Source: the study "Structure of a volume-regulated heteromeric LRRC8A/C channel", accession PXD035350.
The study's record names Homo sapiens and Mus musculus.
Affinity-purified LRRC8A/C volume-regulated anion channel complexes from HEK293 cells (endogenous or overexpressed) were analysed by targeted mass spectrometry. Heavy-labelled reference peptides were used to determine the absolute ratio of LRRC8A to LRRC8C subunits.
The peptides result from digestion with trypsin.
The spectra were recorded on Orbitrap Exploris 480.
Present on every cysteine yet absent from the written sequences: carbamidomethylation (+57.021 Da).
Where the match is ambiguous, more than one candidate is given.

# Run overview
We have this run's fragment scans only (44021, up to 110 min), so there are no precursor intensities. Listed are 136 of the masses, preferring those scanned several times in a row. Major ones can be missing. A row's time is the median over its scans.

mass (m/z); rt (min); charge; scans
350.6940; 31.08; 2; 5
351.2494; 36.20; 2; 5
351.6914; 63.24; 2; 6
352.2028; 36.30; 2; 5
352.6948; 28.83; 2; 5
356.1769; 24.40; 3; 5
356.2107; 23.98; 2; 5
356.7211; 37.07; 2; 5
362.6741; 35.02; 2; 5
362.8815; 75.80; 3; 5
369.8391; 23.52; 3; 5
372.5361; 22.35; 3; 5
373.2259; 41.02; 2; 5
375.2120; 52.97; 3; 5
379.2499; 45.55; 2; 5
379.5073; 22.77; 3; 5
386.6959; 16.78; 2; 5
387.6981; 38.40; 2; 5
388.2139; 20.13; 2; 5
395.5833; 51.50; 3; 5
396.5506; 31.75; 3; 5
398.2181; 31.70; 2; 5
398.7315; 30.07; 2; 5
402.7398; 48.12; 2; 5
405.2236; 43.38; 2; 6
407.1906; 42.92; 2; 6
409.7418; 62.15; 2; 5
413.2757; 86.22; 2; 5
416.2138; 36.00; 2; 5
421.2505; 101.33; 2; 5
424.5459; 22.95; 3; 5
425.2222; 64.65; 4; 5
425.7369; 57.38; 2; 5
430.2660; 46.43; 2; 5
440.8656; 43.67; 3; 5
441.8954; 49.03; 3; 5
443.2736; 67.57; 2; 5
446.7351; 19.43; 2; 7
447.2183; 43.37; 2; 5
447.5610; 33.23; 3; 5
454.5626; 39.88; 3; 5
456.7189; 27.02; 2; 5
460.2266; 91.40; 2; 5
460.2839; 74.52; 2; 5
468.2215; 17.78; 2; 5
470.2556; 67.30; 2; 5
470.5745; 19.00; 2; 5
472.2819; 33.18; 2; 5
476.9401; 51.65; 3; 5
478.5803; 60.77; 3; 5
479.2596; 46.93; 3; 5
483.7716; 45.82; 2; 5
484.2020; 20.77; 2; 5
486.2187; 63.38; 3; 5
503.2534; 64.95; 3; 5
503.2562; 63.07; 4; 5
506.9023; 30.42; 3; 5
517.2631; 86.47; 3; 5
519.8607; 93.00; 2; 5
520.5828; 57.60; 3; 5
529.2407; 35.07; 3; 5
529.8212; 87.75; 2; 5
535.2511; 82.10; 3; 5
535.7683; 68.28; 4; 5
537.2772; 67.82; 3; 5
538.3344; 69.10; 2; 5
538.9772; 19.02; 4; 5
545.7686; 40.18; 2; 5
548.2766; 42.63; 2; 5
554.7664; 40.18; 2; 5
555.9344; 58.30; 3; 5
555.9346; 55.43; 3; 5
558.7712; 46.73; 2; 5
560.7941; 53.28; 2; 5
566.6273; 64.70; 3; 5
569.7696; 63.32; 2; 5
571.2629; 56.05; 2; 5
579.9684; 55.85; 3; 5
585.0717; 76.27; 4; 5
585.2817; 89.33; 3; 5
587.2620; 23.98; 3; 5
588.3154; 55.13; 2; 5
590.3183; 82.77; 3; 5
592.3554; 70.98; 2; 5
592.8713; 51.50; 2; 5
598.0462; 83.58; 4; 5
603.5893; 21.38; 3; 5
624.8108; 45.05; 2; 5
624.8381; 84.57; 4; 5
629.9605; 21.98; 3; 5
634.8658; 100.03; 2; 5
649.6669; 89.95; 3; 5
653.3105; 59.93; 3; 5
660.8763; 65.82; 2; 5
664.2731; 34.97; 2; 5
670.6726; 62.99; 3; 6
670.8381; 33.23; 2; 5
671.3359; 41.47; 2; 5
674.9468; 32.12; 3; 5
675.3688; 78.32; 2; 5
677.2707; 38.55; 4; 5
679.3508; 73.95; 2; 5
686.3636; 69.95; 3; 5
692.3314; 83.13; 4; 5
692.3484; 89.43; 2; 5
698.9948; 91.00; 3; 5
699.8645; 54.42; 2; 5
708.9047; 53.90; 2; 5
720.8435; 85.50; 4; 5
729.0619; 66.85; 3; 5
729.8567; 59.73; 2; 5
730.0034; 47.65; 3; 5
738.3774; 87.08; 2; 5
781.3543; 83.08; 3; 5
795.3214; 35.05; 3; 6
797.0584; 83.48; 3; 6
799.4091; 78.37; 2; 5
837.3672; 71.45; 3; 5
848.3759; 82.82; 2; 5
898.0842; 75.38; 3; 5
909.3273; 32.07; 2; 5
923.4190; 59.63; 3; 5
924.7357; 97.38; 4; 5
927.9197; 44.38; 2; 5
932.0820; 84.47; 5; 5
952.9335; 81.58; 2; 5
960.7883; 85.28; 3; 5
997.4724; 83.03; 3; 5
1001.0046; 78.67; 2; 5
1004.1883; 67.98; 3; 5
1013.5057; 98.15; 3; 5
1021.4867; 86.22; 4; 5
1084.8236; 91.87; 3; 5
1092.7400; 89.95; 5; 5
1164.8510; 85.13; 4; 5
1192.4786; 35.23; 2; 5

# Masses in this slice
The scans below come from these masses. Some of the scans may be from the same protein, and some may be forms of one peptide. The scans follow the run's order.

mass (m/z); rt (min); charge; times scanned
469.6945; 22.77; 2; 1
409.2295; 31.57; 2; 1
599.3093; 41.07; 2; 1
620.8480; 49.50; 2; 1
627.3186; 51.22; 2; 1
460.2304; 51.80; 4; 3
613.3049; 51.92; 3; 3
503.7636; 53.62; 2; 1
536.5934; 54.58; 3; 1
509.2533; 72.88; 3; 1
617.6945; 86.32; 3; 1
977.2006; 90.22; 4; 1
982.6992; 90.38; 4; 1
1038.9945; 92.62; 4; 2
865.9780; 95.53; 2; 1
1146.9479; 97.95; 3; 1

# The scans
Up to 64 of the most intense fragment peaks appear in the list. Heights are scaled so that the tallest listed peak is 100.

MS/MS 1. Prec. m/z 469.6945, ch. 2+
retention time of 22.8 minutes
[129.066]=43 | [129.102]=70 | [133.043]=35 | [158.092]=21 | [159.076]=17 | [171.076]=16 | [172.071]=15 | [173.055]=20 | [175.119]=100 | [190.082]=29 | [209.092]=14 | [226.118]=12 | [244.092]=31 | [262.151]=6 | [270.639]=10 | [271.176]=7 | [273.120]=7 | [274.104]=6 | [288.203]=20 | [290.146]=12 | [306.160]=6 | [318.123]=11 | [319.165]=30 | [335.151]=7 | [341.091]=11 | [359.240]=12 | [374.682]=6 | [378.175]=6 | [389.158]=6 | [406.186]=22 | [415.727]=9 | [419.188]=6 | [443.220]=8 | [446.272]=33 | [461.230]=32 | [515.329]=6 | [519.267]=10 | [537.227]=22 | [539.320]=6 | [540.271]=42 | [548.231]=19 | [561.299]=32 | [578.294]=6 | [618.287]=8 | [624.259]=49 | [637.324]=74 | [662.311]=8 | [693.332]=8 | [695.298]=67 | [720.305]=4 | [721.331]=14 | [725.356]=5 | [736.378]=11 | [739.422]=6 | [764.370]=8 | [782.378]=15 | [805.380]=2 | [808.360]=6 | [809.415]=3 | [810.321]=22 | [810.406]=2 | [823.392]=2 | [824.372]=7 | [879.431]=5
Sequence: GADASMACR (confidence 99%)
Protein: Integrator complex subunit 1 (INTS1, Q8N201)
Identified fragments:
175.119 y1
695.298 y6
624.259 y5
129.066 b2
133.043 imm. C(cam)
244.092 b3
406.186 y3
810.321 y7
537.227 y4
158.092 y1-NH3
318.123 y2-NH3
335.151 y2
389.158 y3-NH3
274.104 DAS internal

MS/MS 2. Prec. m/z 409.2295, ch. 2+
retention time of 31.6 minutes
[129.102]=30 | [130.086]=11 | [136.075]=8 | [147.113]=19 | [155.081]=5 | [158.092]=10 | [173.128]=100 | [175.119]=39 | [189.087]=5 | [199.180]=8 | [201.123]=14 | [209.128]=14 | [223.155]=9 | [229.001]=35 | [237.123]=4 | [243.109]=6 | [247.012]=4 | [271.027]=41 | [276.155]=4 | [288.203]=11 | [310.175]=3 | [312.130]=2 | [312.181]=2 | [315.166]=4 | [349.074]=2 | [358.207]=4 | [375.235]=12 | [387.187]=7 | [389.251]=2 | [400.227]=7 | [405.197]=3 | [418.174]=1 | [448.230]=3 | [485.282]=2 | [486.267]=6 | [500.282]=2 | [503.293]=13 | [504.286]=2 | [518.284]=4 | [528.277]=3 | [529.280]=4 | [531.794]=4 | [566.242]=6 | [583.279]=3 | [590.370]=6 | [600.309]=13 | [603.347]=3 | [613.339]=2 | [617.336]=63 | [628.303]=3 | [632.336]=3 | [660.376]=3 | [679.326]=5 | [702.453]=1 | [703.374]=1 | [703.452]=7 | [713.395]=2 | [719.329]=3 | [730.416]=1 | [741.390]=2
Sequence: SLNQSLR (confidence 99%)
Protein: Integrator complex subunit 1 (INTS1, Q8N201) (or a close relative)
Identified fragments:
173.128 a2
617.336 y5
175.119 y1
201.123 b2
600.309 y5-NH3
503.293 y4
375.235 y3
288.203 y2
158.092 y1-NH3
400.227 p-H2O++
243.109 NQ internal
486.267 y4-NH3
358.207 y3-NH3
315.166 b3
485.282 y4-H2O
713.395 y6-NH3
730.416 y6

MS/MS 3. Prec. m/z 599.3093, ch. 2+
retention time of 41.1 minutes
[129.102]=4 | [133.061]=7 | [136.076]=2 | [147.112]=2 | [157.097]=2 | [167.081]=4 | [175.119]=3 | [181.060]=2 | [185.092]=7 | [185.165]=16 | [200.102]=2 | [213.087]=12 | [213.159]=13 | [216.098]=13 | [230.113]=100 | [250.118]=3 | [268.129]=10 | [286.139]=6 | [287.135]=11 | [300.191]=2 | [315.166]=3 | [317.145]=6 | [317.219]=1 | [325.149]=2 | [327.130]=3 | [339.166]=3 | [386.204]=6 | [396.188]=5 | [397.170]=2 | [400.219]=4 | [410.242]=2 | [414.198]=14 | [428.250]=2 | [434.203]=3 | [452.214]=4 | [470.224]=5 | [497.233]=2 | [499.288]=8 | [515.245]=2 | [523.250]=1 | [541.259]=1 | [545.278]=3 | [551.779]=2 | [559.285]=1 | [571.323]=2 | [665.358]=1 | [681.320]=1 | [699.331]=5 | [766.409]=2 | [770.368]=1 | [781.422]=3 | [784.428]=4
Sequence: IVSQAPSTPSPN (confidence 99%)
Protein: Cadherin-2 (CDH2, P19022)
Identified fragments:
230.113 y2
185.165 a2
414.198 y4
216.098 SQ internal
213.159 b2
213.087 y2-NH3
287.135 SQA internal
268.129 PST-H2O internal
499.288 b5
133.061 y1
185.092 PS internal
317.145 y3
386.204 VSQA internal
286.139 PST internal
396.188 y4-H2O
699.331 y7
470.224 PSTPS internal
167.081 PS-H2O internal
315.166 VSQ internal
157.097 PS-CO internal
428.250 b4
397.170 y4-NH3
515.245 y5
497.233 y5-H2O
200.102 QA internal
410.242 b4-H2O
766.409 b8-H2O
300.191 b3
770.368 y8
681.320 y7-H2O
665.358 b7-H2O

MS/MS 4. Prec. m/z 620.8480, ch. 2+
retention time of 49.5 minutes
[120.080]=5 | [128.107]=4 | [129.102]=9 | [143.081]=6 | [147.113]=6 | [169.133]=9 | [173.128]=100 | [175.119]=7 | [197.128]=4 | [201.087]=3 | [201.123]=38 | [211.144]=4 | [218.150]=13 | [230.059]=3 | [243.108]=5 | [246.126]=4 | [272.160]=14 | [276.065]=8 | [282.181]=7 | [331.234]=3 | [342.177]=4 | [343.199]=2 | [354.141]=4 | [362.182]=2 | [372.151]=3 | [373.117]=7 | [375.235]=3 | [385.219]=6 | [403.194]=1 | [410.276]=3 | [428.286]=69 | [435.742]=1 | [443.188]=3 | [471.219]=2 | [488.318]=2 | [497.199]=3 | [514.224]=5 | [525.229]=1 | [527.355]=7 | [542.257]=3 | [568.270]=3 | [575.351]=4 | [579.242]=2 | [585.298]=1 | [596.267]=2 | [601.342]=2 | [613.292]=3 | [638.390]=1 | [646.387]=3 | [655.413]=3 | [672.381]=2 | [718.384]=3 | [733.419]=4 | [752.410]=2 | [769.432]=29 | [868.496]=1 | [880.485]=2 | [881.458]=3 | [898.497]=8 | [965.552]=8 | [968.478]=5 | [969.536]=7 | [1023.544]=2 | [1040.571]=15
Sequence: TVAAENQVPLAK (confidence 99%)
Protein: Cadherin-2 (CDH2, P19022)
Identified fragments:
173.128 a2
428.286 y4
201.123 b2
1040.571 y10
272.160 b3
218.150 y2
169.133 VP-CO internal
129.102 y1-H2O
898.497 y8
969.536 y9
527.355 y5
282.181 PLA internal
143.081 AA internal
147.113 y1
243.108 NQ internal
211.144 PL internal
354.141 ENQ-H2O internal
342.177 NQV internal
197.128 VP internal
443.188 AENQ internal
655.413 y6
372.151 ENQ internal
331.234 y3
568.270 b6-H2O
201.087 AE internal
410.276 y4-H2O
343.199 b4
1023.544 b10
880.485 y8-H2O
471.219 ENQV internal
638.390 y6-NH3

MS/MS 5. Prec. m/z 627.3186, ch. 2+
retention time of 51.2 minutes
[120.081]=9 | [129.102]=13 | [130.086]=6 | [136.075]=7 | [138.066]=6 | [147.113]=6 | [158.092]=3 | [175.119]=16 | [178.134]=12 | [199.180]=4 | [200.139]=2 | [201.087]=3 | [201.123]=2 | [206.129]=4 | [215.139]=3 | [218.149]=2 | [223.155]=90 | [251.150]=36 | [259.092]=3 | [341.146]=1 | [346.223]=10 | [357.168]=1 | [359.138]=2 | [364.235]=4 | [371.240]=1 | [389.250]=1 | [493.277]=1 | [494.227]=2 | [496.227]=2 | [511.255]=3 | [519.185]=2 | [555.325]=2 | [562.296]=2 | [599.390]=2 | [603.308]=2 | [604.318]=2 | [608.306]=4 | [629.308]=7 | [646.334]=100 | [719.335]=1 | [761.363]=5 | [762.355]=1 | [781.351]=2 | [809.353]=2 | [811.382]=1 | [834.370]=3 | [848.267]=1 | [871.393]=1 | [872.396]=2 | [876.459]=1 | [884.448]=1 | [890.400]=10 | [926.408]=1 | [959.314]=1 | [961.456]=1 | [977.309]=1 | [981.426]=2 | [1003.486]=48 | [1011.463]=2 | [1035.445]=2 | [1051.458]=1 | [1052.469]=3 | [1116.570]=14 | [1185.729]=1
Sequence: HIIEDPCTLR (confidence 99%)
Protein: E3 ubiquitin-protein ligase HUWE1 (HUWE1, Q7Z6Z7)
Identified fragments:
646.334 y5
223.155 a2
1003.486 y8
251.150 b2
175.119 y1
1116.570 y9
346.223 b3-H2O
890.400 y7
629.308 y5-NH3
761.363 y6
608.306 b5
364.235 b3
158.092 y1-NH3
215.139 TL internal
359.138 PCT internal
872.396 y7-H2O
389.250 y3
371.240 y3-H2O
493.277 b4

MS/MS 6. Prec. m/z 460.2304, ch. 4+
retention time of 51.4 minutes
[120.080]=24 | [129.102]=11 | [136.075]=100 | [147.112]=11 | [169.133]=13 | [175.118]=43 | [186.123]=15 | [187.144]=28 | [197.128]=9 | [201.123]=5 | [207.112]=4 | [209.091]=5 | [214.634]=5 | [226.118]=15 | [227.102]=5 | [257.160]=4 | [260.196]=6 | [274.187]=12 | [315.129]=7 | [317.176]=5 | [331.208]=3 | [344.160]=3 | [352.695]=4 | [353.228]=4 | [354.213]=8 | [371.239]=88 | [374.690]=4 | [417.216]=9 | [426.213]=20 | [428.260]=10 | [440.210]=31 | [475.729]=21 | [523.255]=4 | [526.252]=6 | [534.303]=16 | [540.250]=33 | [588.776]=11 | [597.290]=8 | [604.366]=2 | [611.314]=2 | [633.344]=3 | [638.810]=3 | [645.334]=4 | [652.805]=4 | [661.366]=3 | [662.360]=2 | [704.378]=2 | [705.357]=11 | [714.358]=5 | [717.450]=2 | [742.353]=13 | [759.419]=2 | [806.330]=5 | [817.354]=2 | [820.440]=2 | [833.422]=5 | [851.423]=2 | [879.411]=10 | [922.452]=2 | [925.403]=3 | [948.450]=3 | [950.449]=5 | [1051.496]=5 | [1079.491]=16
Sequence: MDERPIHAEPQYPVR (confidence 99%)
Protein: Cadherin-2 (CDH2, P19022)
Identified fragments:
136.075 imm. Y
371.239 y3
175.118 y1
540.250 b9++
440.210 b7++
475.729 b8++
534.303 y4
1079.491 b9
186.123 y3++
226.118 PQ internal
742.353 b6
169.133 PV-CO internal
274.187 y2
588.776 b10++
879.411 b7
197.128 PV internal
354.213 y3-NH3
714.358 a6
209.091 EP-H2O internal
1051.496 a9
950.449 b8
227.102 EP internal
645.334 y5-NH3
353.228 y3-H2O
257.160 y2-NH3
652.805 b11++
922.452 a8
759.419 y6
662.360 y5
851.423 a7

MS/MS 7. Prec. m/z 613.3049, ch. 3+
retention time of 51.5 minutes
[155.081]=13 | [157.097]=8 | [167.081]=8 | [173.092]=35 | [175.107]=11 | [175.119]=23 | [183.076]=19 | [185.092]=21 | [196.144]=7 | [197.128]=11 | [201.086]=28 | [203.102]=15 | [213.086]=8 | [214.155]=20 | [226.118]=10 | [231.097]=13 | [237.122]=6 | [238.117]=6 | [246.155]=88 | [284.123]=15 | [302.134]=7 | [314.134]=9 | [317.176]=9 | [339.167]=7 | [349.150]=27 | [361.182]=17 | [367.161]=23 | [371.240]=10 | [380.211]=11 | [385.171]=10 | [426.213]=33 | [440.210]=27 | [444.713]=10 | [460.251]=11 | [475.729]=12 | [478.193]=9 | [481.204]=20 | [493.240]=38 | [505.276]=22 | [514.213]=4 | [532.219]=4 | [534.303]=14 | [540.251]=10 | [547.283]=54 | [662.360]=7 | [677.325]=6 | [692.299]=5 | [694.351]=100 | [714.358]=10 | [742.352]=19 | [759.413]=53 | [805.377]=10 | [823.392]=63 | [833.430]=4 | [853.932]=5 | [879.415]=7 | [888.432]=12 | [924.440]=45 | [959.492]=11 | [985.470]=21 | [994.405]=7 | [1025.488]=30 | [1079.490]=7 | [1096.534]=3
Same neutral mass as scan 6, at another charge and at about the same time. The peaks in common include scan 6's b8++, b9, b9++, y1, y3, y4, y5 and y6.
Sequence: MDERPIHAEPQYPVR (confidence 99%)
Protein: Cadherin-2 (CDH2, P19022)
Identified fragments:
823.392 b14-H2O++
759.413 y6
440.210 b7++
175.119 y1
742.352 b6
534.303 y4
475.729 b8++
380.211 y6++
959.492 y8
371.240 y3
714.358 a6
540.251 b9++
879.415 b7
662.360 y5
1079.490 b9
853.932 y14++
532.219 b4
Likely also present: EATTEFSVDAR/2 at m/z 613.29, with b2 201.086, y2 246.155, b3 302.134, y3 361.182, y4 460.251, y5 547.283, y6 694.351, y8 924.440, y9 1025.488

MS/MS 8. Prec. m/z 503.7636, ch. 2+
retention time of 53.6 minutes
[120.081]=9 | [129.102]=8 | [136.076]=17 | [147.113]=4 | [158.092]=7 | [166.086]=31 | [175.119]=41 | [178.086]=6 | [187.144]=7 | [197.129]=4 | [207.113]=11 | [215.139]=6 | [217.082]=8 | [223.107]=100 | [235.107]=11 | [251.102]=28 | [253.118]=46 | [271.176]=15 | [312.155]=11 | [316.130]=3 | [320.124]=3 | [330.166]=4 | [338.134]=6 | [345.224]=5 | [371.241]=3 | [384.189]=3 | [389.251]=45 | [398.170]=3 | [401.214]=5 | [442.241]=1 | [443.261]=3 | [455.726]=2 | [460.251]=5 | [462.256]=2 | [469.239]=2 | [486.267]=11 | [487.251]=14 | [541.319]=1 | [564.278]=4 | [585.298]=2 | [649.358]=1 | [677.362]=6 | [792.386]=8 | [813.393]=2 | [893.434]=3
Sequence: LTDLYPER (confidence 99%)
Protein: Septin-2 (SEPTIN2, Q15019)
Identified fragments:
175.119 y1
136.076 imm. Y
312.155 b3-H2O
792.386 y6
187.144 a2
158.092 y1-NH3
677.362 y5
215.139 b2
401.214 y3
564.278 y4
330.166 b3
197.129 b2-H2O
893.434 y7
384.189 y3-NH3

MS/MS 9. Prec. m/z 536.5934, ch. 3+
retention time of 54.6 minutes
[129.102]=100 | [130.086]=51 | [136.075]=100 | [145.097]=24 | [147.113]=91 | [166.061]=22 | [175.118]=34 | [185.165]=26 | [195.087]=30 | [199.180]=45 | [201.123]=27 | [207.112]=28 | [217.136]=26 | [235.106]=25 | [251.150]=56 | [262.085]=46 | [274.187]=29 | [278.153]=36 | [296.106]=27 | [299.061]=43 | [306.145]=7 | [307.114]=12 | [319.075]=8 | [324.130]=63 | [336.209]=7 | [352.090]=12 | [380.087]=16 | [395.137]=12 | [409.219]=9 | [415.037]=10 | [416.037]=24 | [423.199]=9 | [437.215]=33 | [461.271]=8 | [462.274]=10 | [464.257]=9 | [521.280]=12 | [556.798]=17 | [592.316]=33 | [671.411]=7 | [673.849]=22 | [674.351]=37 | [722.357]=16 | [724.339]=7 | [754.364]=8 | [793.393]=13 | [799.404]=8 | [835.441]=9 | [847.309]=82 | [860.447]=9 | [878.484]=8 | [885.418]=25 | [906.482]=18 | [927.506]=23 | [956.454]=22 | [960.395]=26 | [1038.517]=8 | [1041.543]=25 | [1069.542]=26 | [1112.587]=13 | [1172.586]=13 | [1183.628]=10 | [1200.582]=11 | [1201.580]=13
Sequence: TCYAANPRPDALMK (confidence 99%)
Protein: Insulin gene enhancer protein ISL-2 (ISL2, Q96A47) (or a close relative)
Identified fragments:
136.075 imm. Y
129.102 y1-H2O
147.113 y1
130.086 y1-NH3
262.085 b2
674.351 y6
278.153 y2
592.316 y11++
1041.543 y9
927.506 y8
673.849 y12++
556.798 y10++
1112.587 y10
521.280 y9++
395.137 CYA internal
462.274 y4
1183.628 y11
464.257 y8++
306.145 YAA internal

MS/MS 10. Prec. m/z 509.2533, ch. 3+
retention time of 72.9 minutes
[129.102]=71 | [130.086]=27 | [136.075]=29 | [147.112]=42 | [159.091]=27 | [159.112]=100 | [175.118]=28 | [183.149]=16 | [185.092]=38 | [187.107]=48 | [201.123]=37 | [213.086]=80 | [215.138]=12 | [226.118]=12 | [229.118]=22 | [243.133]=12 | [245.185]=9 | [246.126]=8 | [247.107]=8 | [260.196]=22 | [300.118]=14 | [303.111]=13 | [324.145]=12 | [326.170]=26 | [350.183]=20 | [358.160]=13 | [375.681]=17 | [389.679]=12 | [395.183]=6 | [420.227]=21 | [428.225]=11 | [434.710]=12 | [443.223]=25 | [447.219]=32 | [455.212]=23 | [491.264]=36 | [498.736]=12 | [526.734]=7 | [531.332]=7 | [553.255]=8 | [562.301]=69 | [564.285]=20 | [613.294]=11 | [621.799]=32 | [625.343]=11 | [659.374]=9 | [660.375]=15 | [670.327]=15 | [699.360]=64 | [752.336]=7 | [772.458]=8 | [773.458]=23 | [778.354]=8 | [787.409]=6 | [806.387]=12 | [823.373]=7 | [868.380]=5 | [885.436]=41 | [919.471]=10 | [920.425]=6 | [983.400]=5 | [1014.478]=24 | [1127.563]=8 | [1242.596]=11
Sequence: VSPDLEWHAACLK (confidence 99%)
Protein: Insulin gene enhancer protein ISL-2 (ISL2, Q96A47) (or a close relative)
Identified fragments:
159.112 a2
213.086 PD internal
129.102 y1-H2O
562.301 y5
699.360 y6
187.107 b2
147.112 y1
885.436 y7
185.092 SP internal
201.123 DL-CO internal
491.264 y4
447.219 y11+++
621.799 y10++
159.091 imm. W
130.086 y1-NH3
326.170 PDL internal
443.223 y7++
1014.478 y8
455.212 PDLE internal
229.118 DL internal
260.196 y2
420.227 y3
350.183 y6++
564.285 y9++
670.327 y11++
300.118 SPD internal
358.160 DLE internal
303.111 AAC internal
215.138 LE-CO internal
324.145 WH internal
434.710 y7-NH3++
243.133 LE internal
498.736 y8-H2O++
1242.596 y10
1127.563 y9
778.354 PDLEWH internal
395.183 WHA internal

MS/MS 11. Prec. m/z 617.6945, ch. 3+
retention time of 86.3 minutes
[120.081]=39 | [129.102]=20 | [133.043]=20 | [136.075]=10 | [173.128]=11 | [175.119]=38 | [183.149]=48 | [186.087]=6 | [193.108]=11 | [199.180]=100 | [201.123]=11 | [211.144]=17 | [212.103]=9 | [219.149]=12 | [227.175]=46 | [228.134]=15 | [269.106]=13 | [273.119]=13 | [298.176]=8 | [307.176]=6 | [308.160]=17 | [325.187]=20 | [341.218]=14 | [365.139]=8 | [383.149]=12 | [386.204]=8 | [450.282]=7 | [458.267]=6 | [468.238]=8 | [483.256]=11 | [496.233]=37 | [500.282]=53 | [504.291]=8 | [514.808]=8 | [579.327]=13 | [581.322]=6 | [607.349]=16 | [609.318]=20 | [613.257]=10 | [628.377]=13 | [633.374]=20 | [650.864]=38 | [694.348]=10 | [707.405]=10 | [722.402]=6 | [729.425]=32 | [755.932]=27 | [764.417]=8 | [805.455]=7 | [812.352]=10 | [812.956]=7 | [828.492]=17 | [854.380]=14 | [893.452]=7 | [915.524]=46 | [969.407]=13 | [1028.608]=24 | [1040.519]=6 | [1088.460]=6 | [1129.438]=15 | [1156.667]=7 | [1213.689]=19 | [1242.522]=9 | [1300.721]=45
Sequence: IINPISGQLSVTKPLDR (confidence 99%)
Protein: Cadherin-2 (CDH2, P19022)
Identified fragments:
199.180 a2
500.282 y4
183.149 PI-CO internal
915.524 y8
227.175 b2
1300.721 y12
650.864 y12++
175.119 y1
729.425 y6
755.932 y14++
1028.608 y9
325.187 INP internal
1213.689 y11
828.492 y7
211.144 PI internal
607.349 y11++
228.134 IN internal
341.218 b3
273.119 y2-NH3
628.377 y5
483.256 y4-NH3
201.123 IS internal
173.128 IS-CO internal
707.405 y13++
212.103 NP internal
386.204 y3-NH3
514.808 y9++
504.291 y14+++
298.176 PIS internal
812.956 y15++
1156.667 y10
805.455 b8-H2O
458.267 y8++
186.087 GQ internal

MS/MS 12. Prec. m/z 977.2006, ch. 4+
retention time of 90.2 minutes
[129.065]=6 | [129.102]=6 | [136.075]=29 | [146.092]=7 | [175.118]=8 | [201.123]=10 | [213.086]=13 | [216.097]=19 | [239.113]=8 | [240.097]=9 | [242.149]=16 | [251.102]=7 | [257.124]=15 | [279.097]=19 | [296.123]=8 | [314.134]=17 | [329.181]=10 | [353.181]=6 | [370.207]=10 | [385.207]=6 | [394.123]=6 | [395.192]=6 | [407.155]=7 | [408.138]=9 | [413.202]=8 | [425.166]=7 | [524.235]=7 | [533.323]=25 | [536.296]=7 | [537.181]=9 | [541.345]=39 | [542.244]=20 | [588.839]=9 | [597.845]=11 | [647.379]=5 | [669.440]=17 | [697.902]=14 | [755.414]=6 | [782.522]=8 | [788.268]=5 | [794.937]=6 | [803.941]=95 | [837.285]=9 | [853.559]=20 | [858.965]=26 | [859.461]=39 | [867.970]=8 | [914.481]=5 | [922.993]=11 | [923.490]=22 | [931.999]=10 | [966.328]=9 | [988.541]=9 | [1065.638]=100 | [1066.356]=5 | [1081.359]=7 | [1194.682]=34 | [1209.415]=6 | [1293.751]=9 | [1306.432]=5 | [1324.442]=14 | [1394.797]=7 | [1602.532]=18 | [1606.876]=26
Sequence: YDEEGGGEEDQDYDLSQLQQPDTVEPDAIKPVGIR (confidence 99%)
Protein: Cadherin-2 (CDH2, P19022)
Identified fragments:
1065.638 y10
803.941 y15++
541.345 y5
859.461 y16-NH3++
1194.682 y11
136.075 imm. Y
1606.876 y15
858.965 y16-H2O++
533.323 y10++
923.490 y17-NH3++
542.244 PDTVE internal
853.559 y8
216.097 SQ internal
279.097 b2
1602.532 b14
314.134 PDT internal
669.440 y6
242.149 QL internal
257.124 QQ internal
697.902 y13++
1324.442 b12
213.086 PD internal
597.845 y11++
922.993 y17-H2O++
370.207 QLQ internal
329.181 LSQ internal
201.123 LS internal
931.999 y17++
588.839 y11-H2O++
537.181 b4
837.285 b8
988.541 y18++
966.328 b9
408.138 b3
1293.751 y12
296.123 PDT-H2O internal
413.202 PDTV internal
175.118 y1
867.970 y16++
782.522 y7
1081.359 b10
251.102 a2
536.296 y15+++
1394.797 y13
407.155 QDY internal
1209.415 b11
794.937 y15-H2O++
394.123 DYD internal
755.414 y14++
647.379 y12++
1306.432 b12-H2O

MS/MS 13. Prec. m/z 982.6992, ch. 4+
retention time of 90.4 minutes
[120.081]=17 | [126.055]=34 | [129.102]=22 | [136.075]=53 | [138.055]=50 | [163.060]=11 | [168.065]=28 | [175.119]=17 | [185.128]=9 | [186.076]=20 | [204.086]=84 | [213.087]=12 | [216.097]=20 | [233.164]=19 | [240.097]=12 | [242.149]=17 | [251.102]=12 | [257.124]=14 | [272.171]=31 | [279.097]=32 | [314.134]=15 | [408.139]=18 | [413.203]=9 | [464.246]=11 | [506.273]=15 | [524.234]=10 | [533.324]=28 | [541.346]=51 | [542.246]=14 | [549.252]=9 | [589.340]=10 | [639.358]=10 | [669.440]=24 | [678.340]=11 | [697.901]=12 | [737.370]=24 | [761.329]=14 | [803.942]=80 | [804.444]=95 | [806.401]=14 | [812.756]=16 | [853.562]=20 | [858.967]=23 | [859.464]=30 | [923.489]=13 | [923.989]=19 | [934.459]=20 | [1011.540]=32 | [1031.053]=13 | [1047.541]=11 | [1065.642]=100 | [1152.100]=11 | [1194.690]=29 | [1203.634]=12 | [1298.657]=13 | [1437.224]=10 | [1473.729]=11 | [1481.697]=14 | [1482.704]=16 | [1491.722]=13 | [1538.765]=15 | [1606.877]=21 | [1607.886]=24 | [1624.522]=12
Sequence: YDEEGGGEEDQDYDLSQLQQPDTVEPDAIKPVGIR, carrying a sodium ion in place of a proton (+21.982 Da) at an undetermined site (confidence 40%)
Protein: Cadherin-2 (CDH2, P19022), if the peptide is right
Identified fragments:
1065.642 y10
804.444 y15++ isotope
803.942 y15++
136.075 imm. Y
541.346 y5
279.097 b2
859.464 y16-NH3++
1194.690 y11
533.324 y10++
1607.886 y15 isotope
669.440 y6
858.967 y16-H2O++
1606.877 y15
216.097 SQ internal
853.562 y8
923.989 y17-NH3++ isotope
408.139 b3
175.119 y1
242.149 QL internal
314.134 PDT internal
257.124 QQ internal
542.246 PDTVE internal
923.489 y17-NH3++
251.102 a2
1624.522 b14
213.087 PD internal
697.901 y13++
185.128 AI internal
413.203 PDTV internal

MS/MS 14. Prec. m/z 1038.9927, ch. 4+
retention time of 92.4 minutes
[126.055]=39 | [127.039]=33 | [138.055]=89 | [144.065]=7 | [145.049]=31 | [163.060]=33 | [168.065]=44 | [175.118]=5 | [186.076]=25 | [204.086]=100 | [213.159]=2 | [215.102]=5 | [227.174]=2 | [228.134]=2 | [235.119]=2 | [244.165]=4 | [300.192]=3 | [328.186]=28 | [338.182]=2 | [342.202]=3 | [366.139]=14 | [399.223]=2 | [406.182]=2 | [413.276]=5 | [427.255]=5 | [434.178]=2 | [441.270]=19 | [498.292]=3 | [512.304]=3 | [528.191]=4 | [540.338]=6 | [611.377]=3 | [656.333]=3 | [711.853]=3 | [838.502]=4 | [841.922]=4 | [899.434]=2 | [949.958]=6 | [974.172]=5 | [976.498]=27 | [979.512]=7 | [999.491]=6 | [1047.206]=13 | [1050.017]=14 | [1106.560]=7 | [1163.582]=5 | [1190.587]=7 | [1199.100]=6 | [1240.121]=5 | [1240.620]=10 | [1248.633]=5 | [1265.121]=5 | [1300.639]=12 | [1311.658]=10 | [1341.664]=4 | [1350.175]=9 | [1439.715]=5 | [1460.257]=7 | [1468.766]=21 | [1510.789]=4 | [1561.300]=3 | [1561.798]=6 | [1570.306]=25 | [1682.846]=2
Sequence: VDIIVAN[Glycan:HexNAc2Hex5]LTVTDKDQPHTPAWNAVYR (confidence 90%)
Protein: Cadherin-2 (CDH2, P19022)
Identified fragments:
204.086 ox HexNAc
138.055 ox HexNAc fragment
168.065 ox HexNAc-2H2O
328.186 b3
976.498 y8
1570.306 Y1++
186.076 ox HexNAc-H2O
1468.766 Y0++
441.270 b4
366.139 ox HexHexNAc
1050.017 y18++
1047.206 Y1+++
1311.658 y11
1240.620 y22-NH3++ isotope
1190.587 y21-NH3++
1106.560 y19++
979.512 Y0+++
144.065 ox HexNAc fragment
949.958 y16++
540.338 b5
999.491 y17++
1199.100 y21++
1240.121 y22-NH3++
413.276 a4
1439.715 y12
1163.582 y20++
1248.633 y22++
175.118 y1
215.102 b2
838.502 b8
841.922 y14++
528.191 ox Hex2HexNAc
342.202 DII internal
656.333 y11++
711.853 y12-NH3++
300.192 a3
611.377 b6
1682.846 y14
227.174 II internal
899.434 y15++
338.182 y2
213.159 IV internal
235.119 PH internal
228.134 NL internal

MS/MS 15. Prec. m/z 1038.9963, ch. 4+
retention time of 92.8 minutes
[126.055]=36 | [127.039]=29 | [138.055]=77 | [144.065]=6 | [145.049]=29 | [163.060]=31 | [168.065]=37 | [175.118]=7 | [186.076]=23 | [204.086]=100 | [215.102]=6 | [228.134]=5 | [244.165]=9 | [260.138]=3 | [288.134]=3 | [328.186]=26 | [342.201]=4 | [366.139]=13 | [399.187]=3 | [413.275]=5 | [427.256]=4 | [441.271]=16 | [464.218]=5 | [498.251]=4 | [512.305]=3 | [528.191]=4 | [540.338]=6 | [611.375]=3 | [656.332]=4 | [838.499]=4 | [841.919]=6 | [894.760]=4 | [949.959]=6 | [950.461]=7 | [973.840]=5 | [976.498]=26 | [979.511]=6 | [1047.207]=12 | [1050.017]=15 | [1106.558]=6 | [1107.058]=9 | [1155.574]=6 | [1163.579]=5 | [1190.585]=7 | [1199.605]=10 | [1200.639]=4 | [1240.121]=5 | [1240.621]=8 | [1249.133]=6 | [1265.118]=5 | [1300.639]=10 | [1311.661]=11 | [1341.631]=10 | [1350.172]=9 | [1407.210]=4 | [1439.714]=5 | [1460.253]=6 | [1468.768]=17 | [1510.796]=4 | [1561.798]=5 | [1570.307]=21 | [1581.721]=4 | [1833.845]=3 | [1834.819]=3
Sequence: VDIIVAN[Glycan:HexNAc2Hex5]LTVTDKDQPHTPAWNAVYR (confidence 90%)
Protein: Cadherin-2 (CDH2, P19022)
Identified fragments:
204.086 ox HexNAc
138.055 ox HexNAc fragment
168.065 ox HexNAc-2H2O
328.186 b3
976.498 y8
186.076 ox HexNAc-H2O
1570.307 Y1++
1468.768 Y0++
441.271 b4
1050.017 y18++
366.139 ox HexHexNAc
1047.207 Y1+++
1311.661 y11
1107.058 y19++ isotope
1240.621 y22-NH3++ isotope
950.461 y16++ isotope
175.118 y1
1190.585 y21-NH3++
1106.558 y19++
841.919 y14++
979.511 Y0+++
949.959 y16++
144.065 ox HexNAc fragment
540.338 b5
215.102 b2
413.275 a4
1439.714 y12
228.134 NL internal
1240.121 y22-NH3++
1163.579 y20++
342.201 DII internal
838.499 b8
528.191 ox Hex2HexNAc
656.332 y11++
611.375 b6

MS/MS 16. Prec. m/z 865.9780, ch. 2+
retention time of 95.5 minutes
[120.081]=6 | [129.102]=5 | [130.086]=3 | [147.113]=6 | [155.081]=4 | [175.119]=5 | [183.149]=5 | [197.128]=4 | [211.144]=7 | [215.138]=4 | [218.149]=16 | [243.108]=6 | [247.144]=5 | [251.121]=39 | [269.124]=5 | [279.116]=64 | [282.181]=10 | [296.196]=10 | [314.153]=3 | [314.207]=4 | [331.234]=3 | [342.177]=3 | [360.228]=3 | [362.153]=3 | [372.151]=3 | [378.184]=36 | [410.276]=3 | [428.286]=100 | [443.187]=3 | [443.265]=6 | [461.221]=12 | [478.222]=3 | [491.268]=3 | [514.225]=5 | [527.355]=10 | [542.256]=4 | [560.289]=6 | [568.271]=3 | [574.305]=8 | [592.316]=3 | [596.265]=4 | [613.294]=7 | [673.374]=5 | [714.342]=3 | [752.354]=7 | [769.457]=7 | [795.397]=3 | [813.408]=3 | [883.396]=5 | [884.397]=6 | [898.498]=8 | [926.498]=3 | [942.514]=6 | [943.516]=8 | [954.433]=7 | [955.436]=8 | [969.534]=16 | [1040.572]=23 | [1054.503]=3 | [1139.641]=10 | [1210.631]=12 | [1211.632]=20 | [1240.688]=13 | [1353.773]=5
Against scan 4, the neutral mass is about 490.26 Da heavier. The peaks in common include scan 4's y1, y2, y3, y4, y5, y8, y9 and y10.
Sequence: MFVLTVAAENQVPLAK (confidence 99%)
Protein: Cadherin-2 (CDH2, P19022)
Identified fragments:
428.286 y4
279.116 b2
251.121 a2
378.184 b3
1040.572 y10
218.149 y2
969.534 y9
1240.688 y12
282.181 PLA internal
1139.641 y11
527.355 y5
898.498 y8
574.305 b5-H2O
211.144 PL internal
769.457 y7
120.081 imm. F
147.113 y1
243.108 NQ internal
1353.773 y13
247.144 FV internal
129.102 y1-H2O
673.374 b6-H2O
183.149 PL-CO internal
215.138 LT internal
314.207 y3-NH3
197.128 VP internal
410.276 y4-H2O
342.177 NQV internal
491.268 b4
360.228 FVL internal
592.316 b5
331.234 y3
372.151 ENQ internal
130.086 y1-NH3
443.187 AENQ internal
Likely also present: HGLEVSEMAVSELPGNPNAVWTVR/3 at m/z 864.77, with y1 175.119, b7 752.354, b8 883.396, y8 942.514, b9 954.433, y11 1210.631

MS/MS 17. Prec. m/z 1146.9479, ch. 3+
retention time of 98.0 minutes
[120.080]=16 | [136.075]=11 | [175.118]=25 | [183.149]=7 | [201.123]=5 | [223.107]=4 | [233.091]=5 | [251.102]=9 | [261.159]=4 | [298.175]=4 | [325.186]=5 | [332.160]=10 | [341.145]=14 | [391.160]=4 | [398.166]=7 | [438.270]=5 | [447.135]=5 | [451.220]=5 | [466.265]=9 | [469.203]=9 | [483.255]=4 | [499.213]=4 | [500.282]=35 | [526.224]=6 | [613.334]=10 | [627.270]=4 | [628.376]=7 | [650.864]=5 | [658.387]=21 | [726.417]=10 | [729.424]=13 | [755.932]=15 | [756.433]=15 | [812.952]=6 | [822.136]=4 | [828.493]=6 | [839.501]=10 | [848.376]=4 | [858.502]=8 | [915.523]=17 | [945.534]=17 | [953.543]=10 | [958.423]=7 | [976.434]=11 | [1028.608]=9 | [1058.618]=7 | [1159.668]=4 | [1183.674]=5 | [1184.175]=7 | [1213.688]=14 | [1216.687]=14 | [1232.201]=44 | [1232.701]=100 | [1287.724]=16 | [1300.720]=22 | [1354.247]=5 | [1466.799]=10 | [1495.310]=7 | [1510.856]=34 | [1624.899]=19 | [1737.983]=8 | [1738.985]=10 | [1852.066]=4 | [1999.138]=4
Relative to scan 11, the neutral mass is about 1587.76 Da heavier. The peaks in common include that scan's y7, y8, y9, y11, y12, y12++, y14++ and y15++.
Sequence: YSVTGPGADQPPTGIFIINPISGQLSVTKPLDR (confidence 99%)
Protein: Cadherin-2 (CDH2, P19022)
Identified fragments:
1232.701 y23++ isotope
1232.201 y23++
500.282 y4
1510.856 y14
175.118 y1
1300.720 y12
1624.899 y15
915.523 y8
1287.724 y24-NH3++
120.080 imm. F
756.433 y14++ isotope
755.932 y14++
341.145 DQP internal
1213.688 y11
729.424 y6
136.075 imm. Y
976.434 b10
613.334 PPTGIF internal
1738.985 y16 isotope
332.160 b3-H2O
251.102 b2
466.265 PPTGI internal
1028.608 y9
469.203 PGADQ internal
1737.983 y16
1184.175 y22++ isotope
958.423 b10-H2O
628.376 y5
812.952 y15++
828.493 y7
233.091 b2-H2O
438.270 IINP internal
325.186 INP internal
451.220 b4
201.123 VT internal
650.864 y12++
1183.674 y22++
483.255 y4-NH3
223.107 a2
298.175 PIS internal
848.376 b9
261.159 IF internal

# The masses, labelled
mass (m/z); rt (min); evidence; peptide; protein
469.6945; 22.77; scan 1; GADASMACR; INTS1
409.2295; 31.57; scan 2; SLNQSLR; INTS1 (or a close relative)
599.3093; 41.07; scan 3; IVSQAPSTPSPN; CDH2
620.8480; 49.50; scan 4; TVAAENQVPLAK; CDH2
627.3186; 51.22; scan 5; HIIEDPCTLR; HUWE1
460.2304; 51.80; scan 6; MDERPIHAEPQYPVR; CDH2
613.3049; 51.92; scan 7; MDERPIHAEPQYPVR; CDH2
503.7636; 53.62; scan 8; LTDLYPER; SEPTIN2
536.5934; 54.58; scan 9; TCYAANPRPDALMK; ISL2 (or a close relative)
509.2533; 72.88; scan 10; VSPDLEWHAACLK; ISL2 (or a close relative)
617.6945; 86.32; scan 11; IINPISGQLSVTKPLDR; CDH2
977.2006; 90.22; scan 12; YDEEGGGEEDQDYDLSQLQQPDTVEPDAIKPVGIR; CDH2
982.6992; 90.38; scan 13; YDEEGGGEEDQDYDLSQLQQPDTVEPDAIKPVGIR, carrying a sodium ion in place of a proton (+21.982 Da) at an undetermined site (only a guess); CDH2, if the peptide is right
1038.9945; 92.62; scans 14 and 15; VDIIVAN[Glycan:HexNAc2Hex5]LTVTDKDQPHTPAWNAVYR; CDH2
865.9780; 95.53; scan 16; MFVLTVAAENQVPLAK; CDH2
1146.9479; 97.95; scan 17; YSVTGPGADQPPTGIFIINPISGQLSVTKPLDR; CDH2

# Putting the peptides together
- Scans 1 and 2: 2 peptides of Integrator complex subunit 1 (INTS1, Q8N201). These scans cover residues 855-861 and 1859-1867 of its 2190 residues. 1 of the peptides could also come from a close relative.
- Scans 3, 4, 6, 7, 11, 12, 14, 15, 16 and 17: 8 peptides of Cadherin-2 (CDH2, P19022). These scans cover residues 195-227, 308-319, 396-421, 457-472, 773-807 and 809-823 of its 906 residues. Scan 13 may belong here too.
- Scans 9 and 10: 2 peptides of Insulin gene enhancer protein ISL-2 (ISL2, Q96A47). These scans cover residues 42-54 and 208-221 of its 359 residues. Each could also come from a close relative.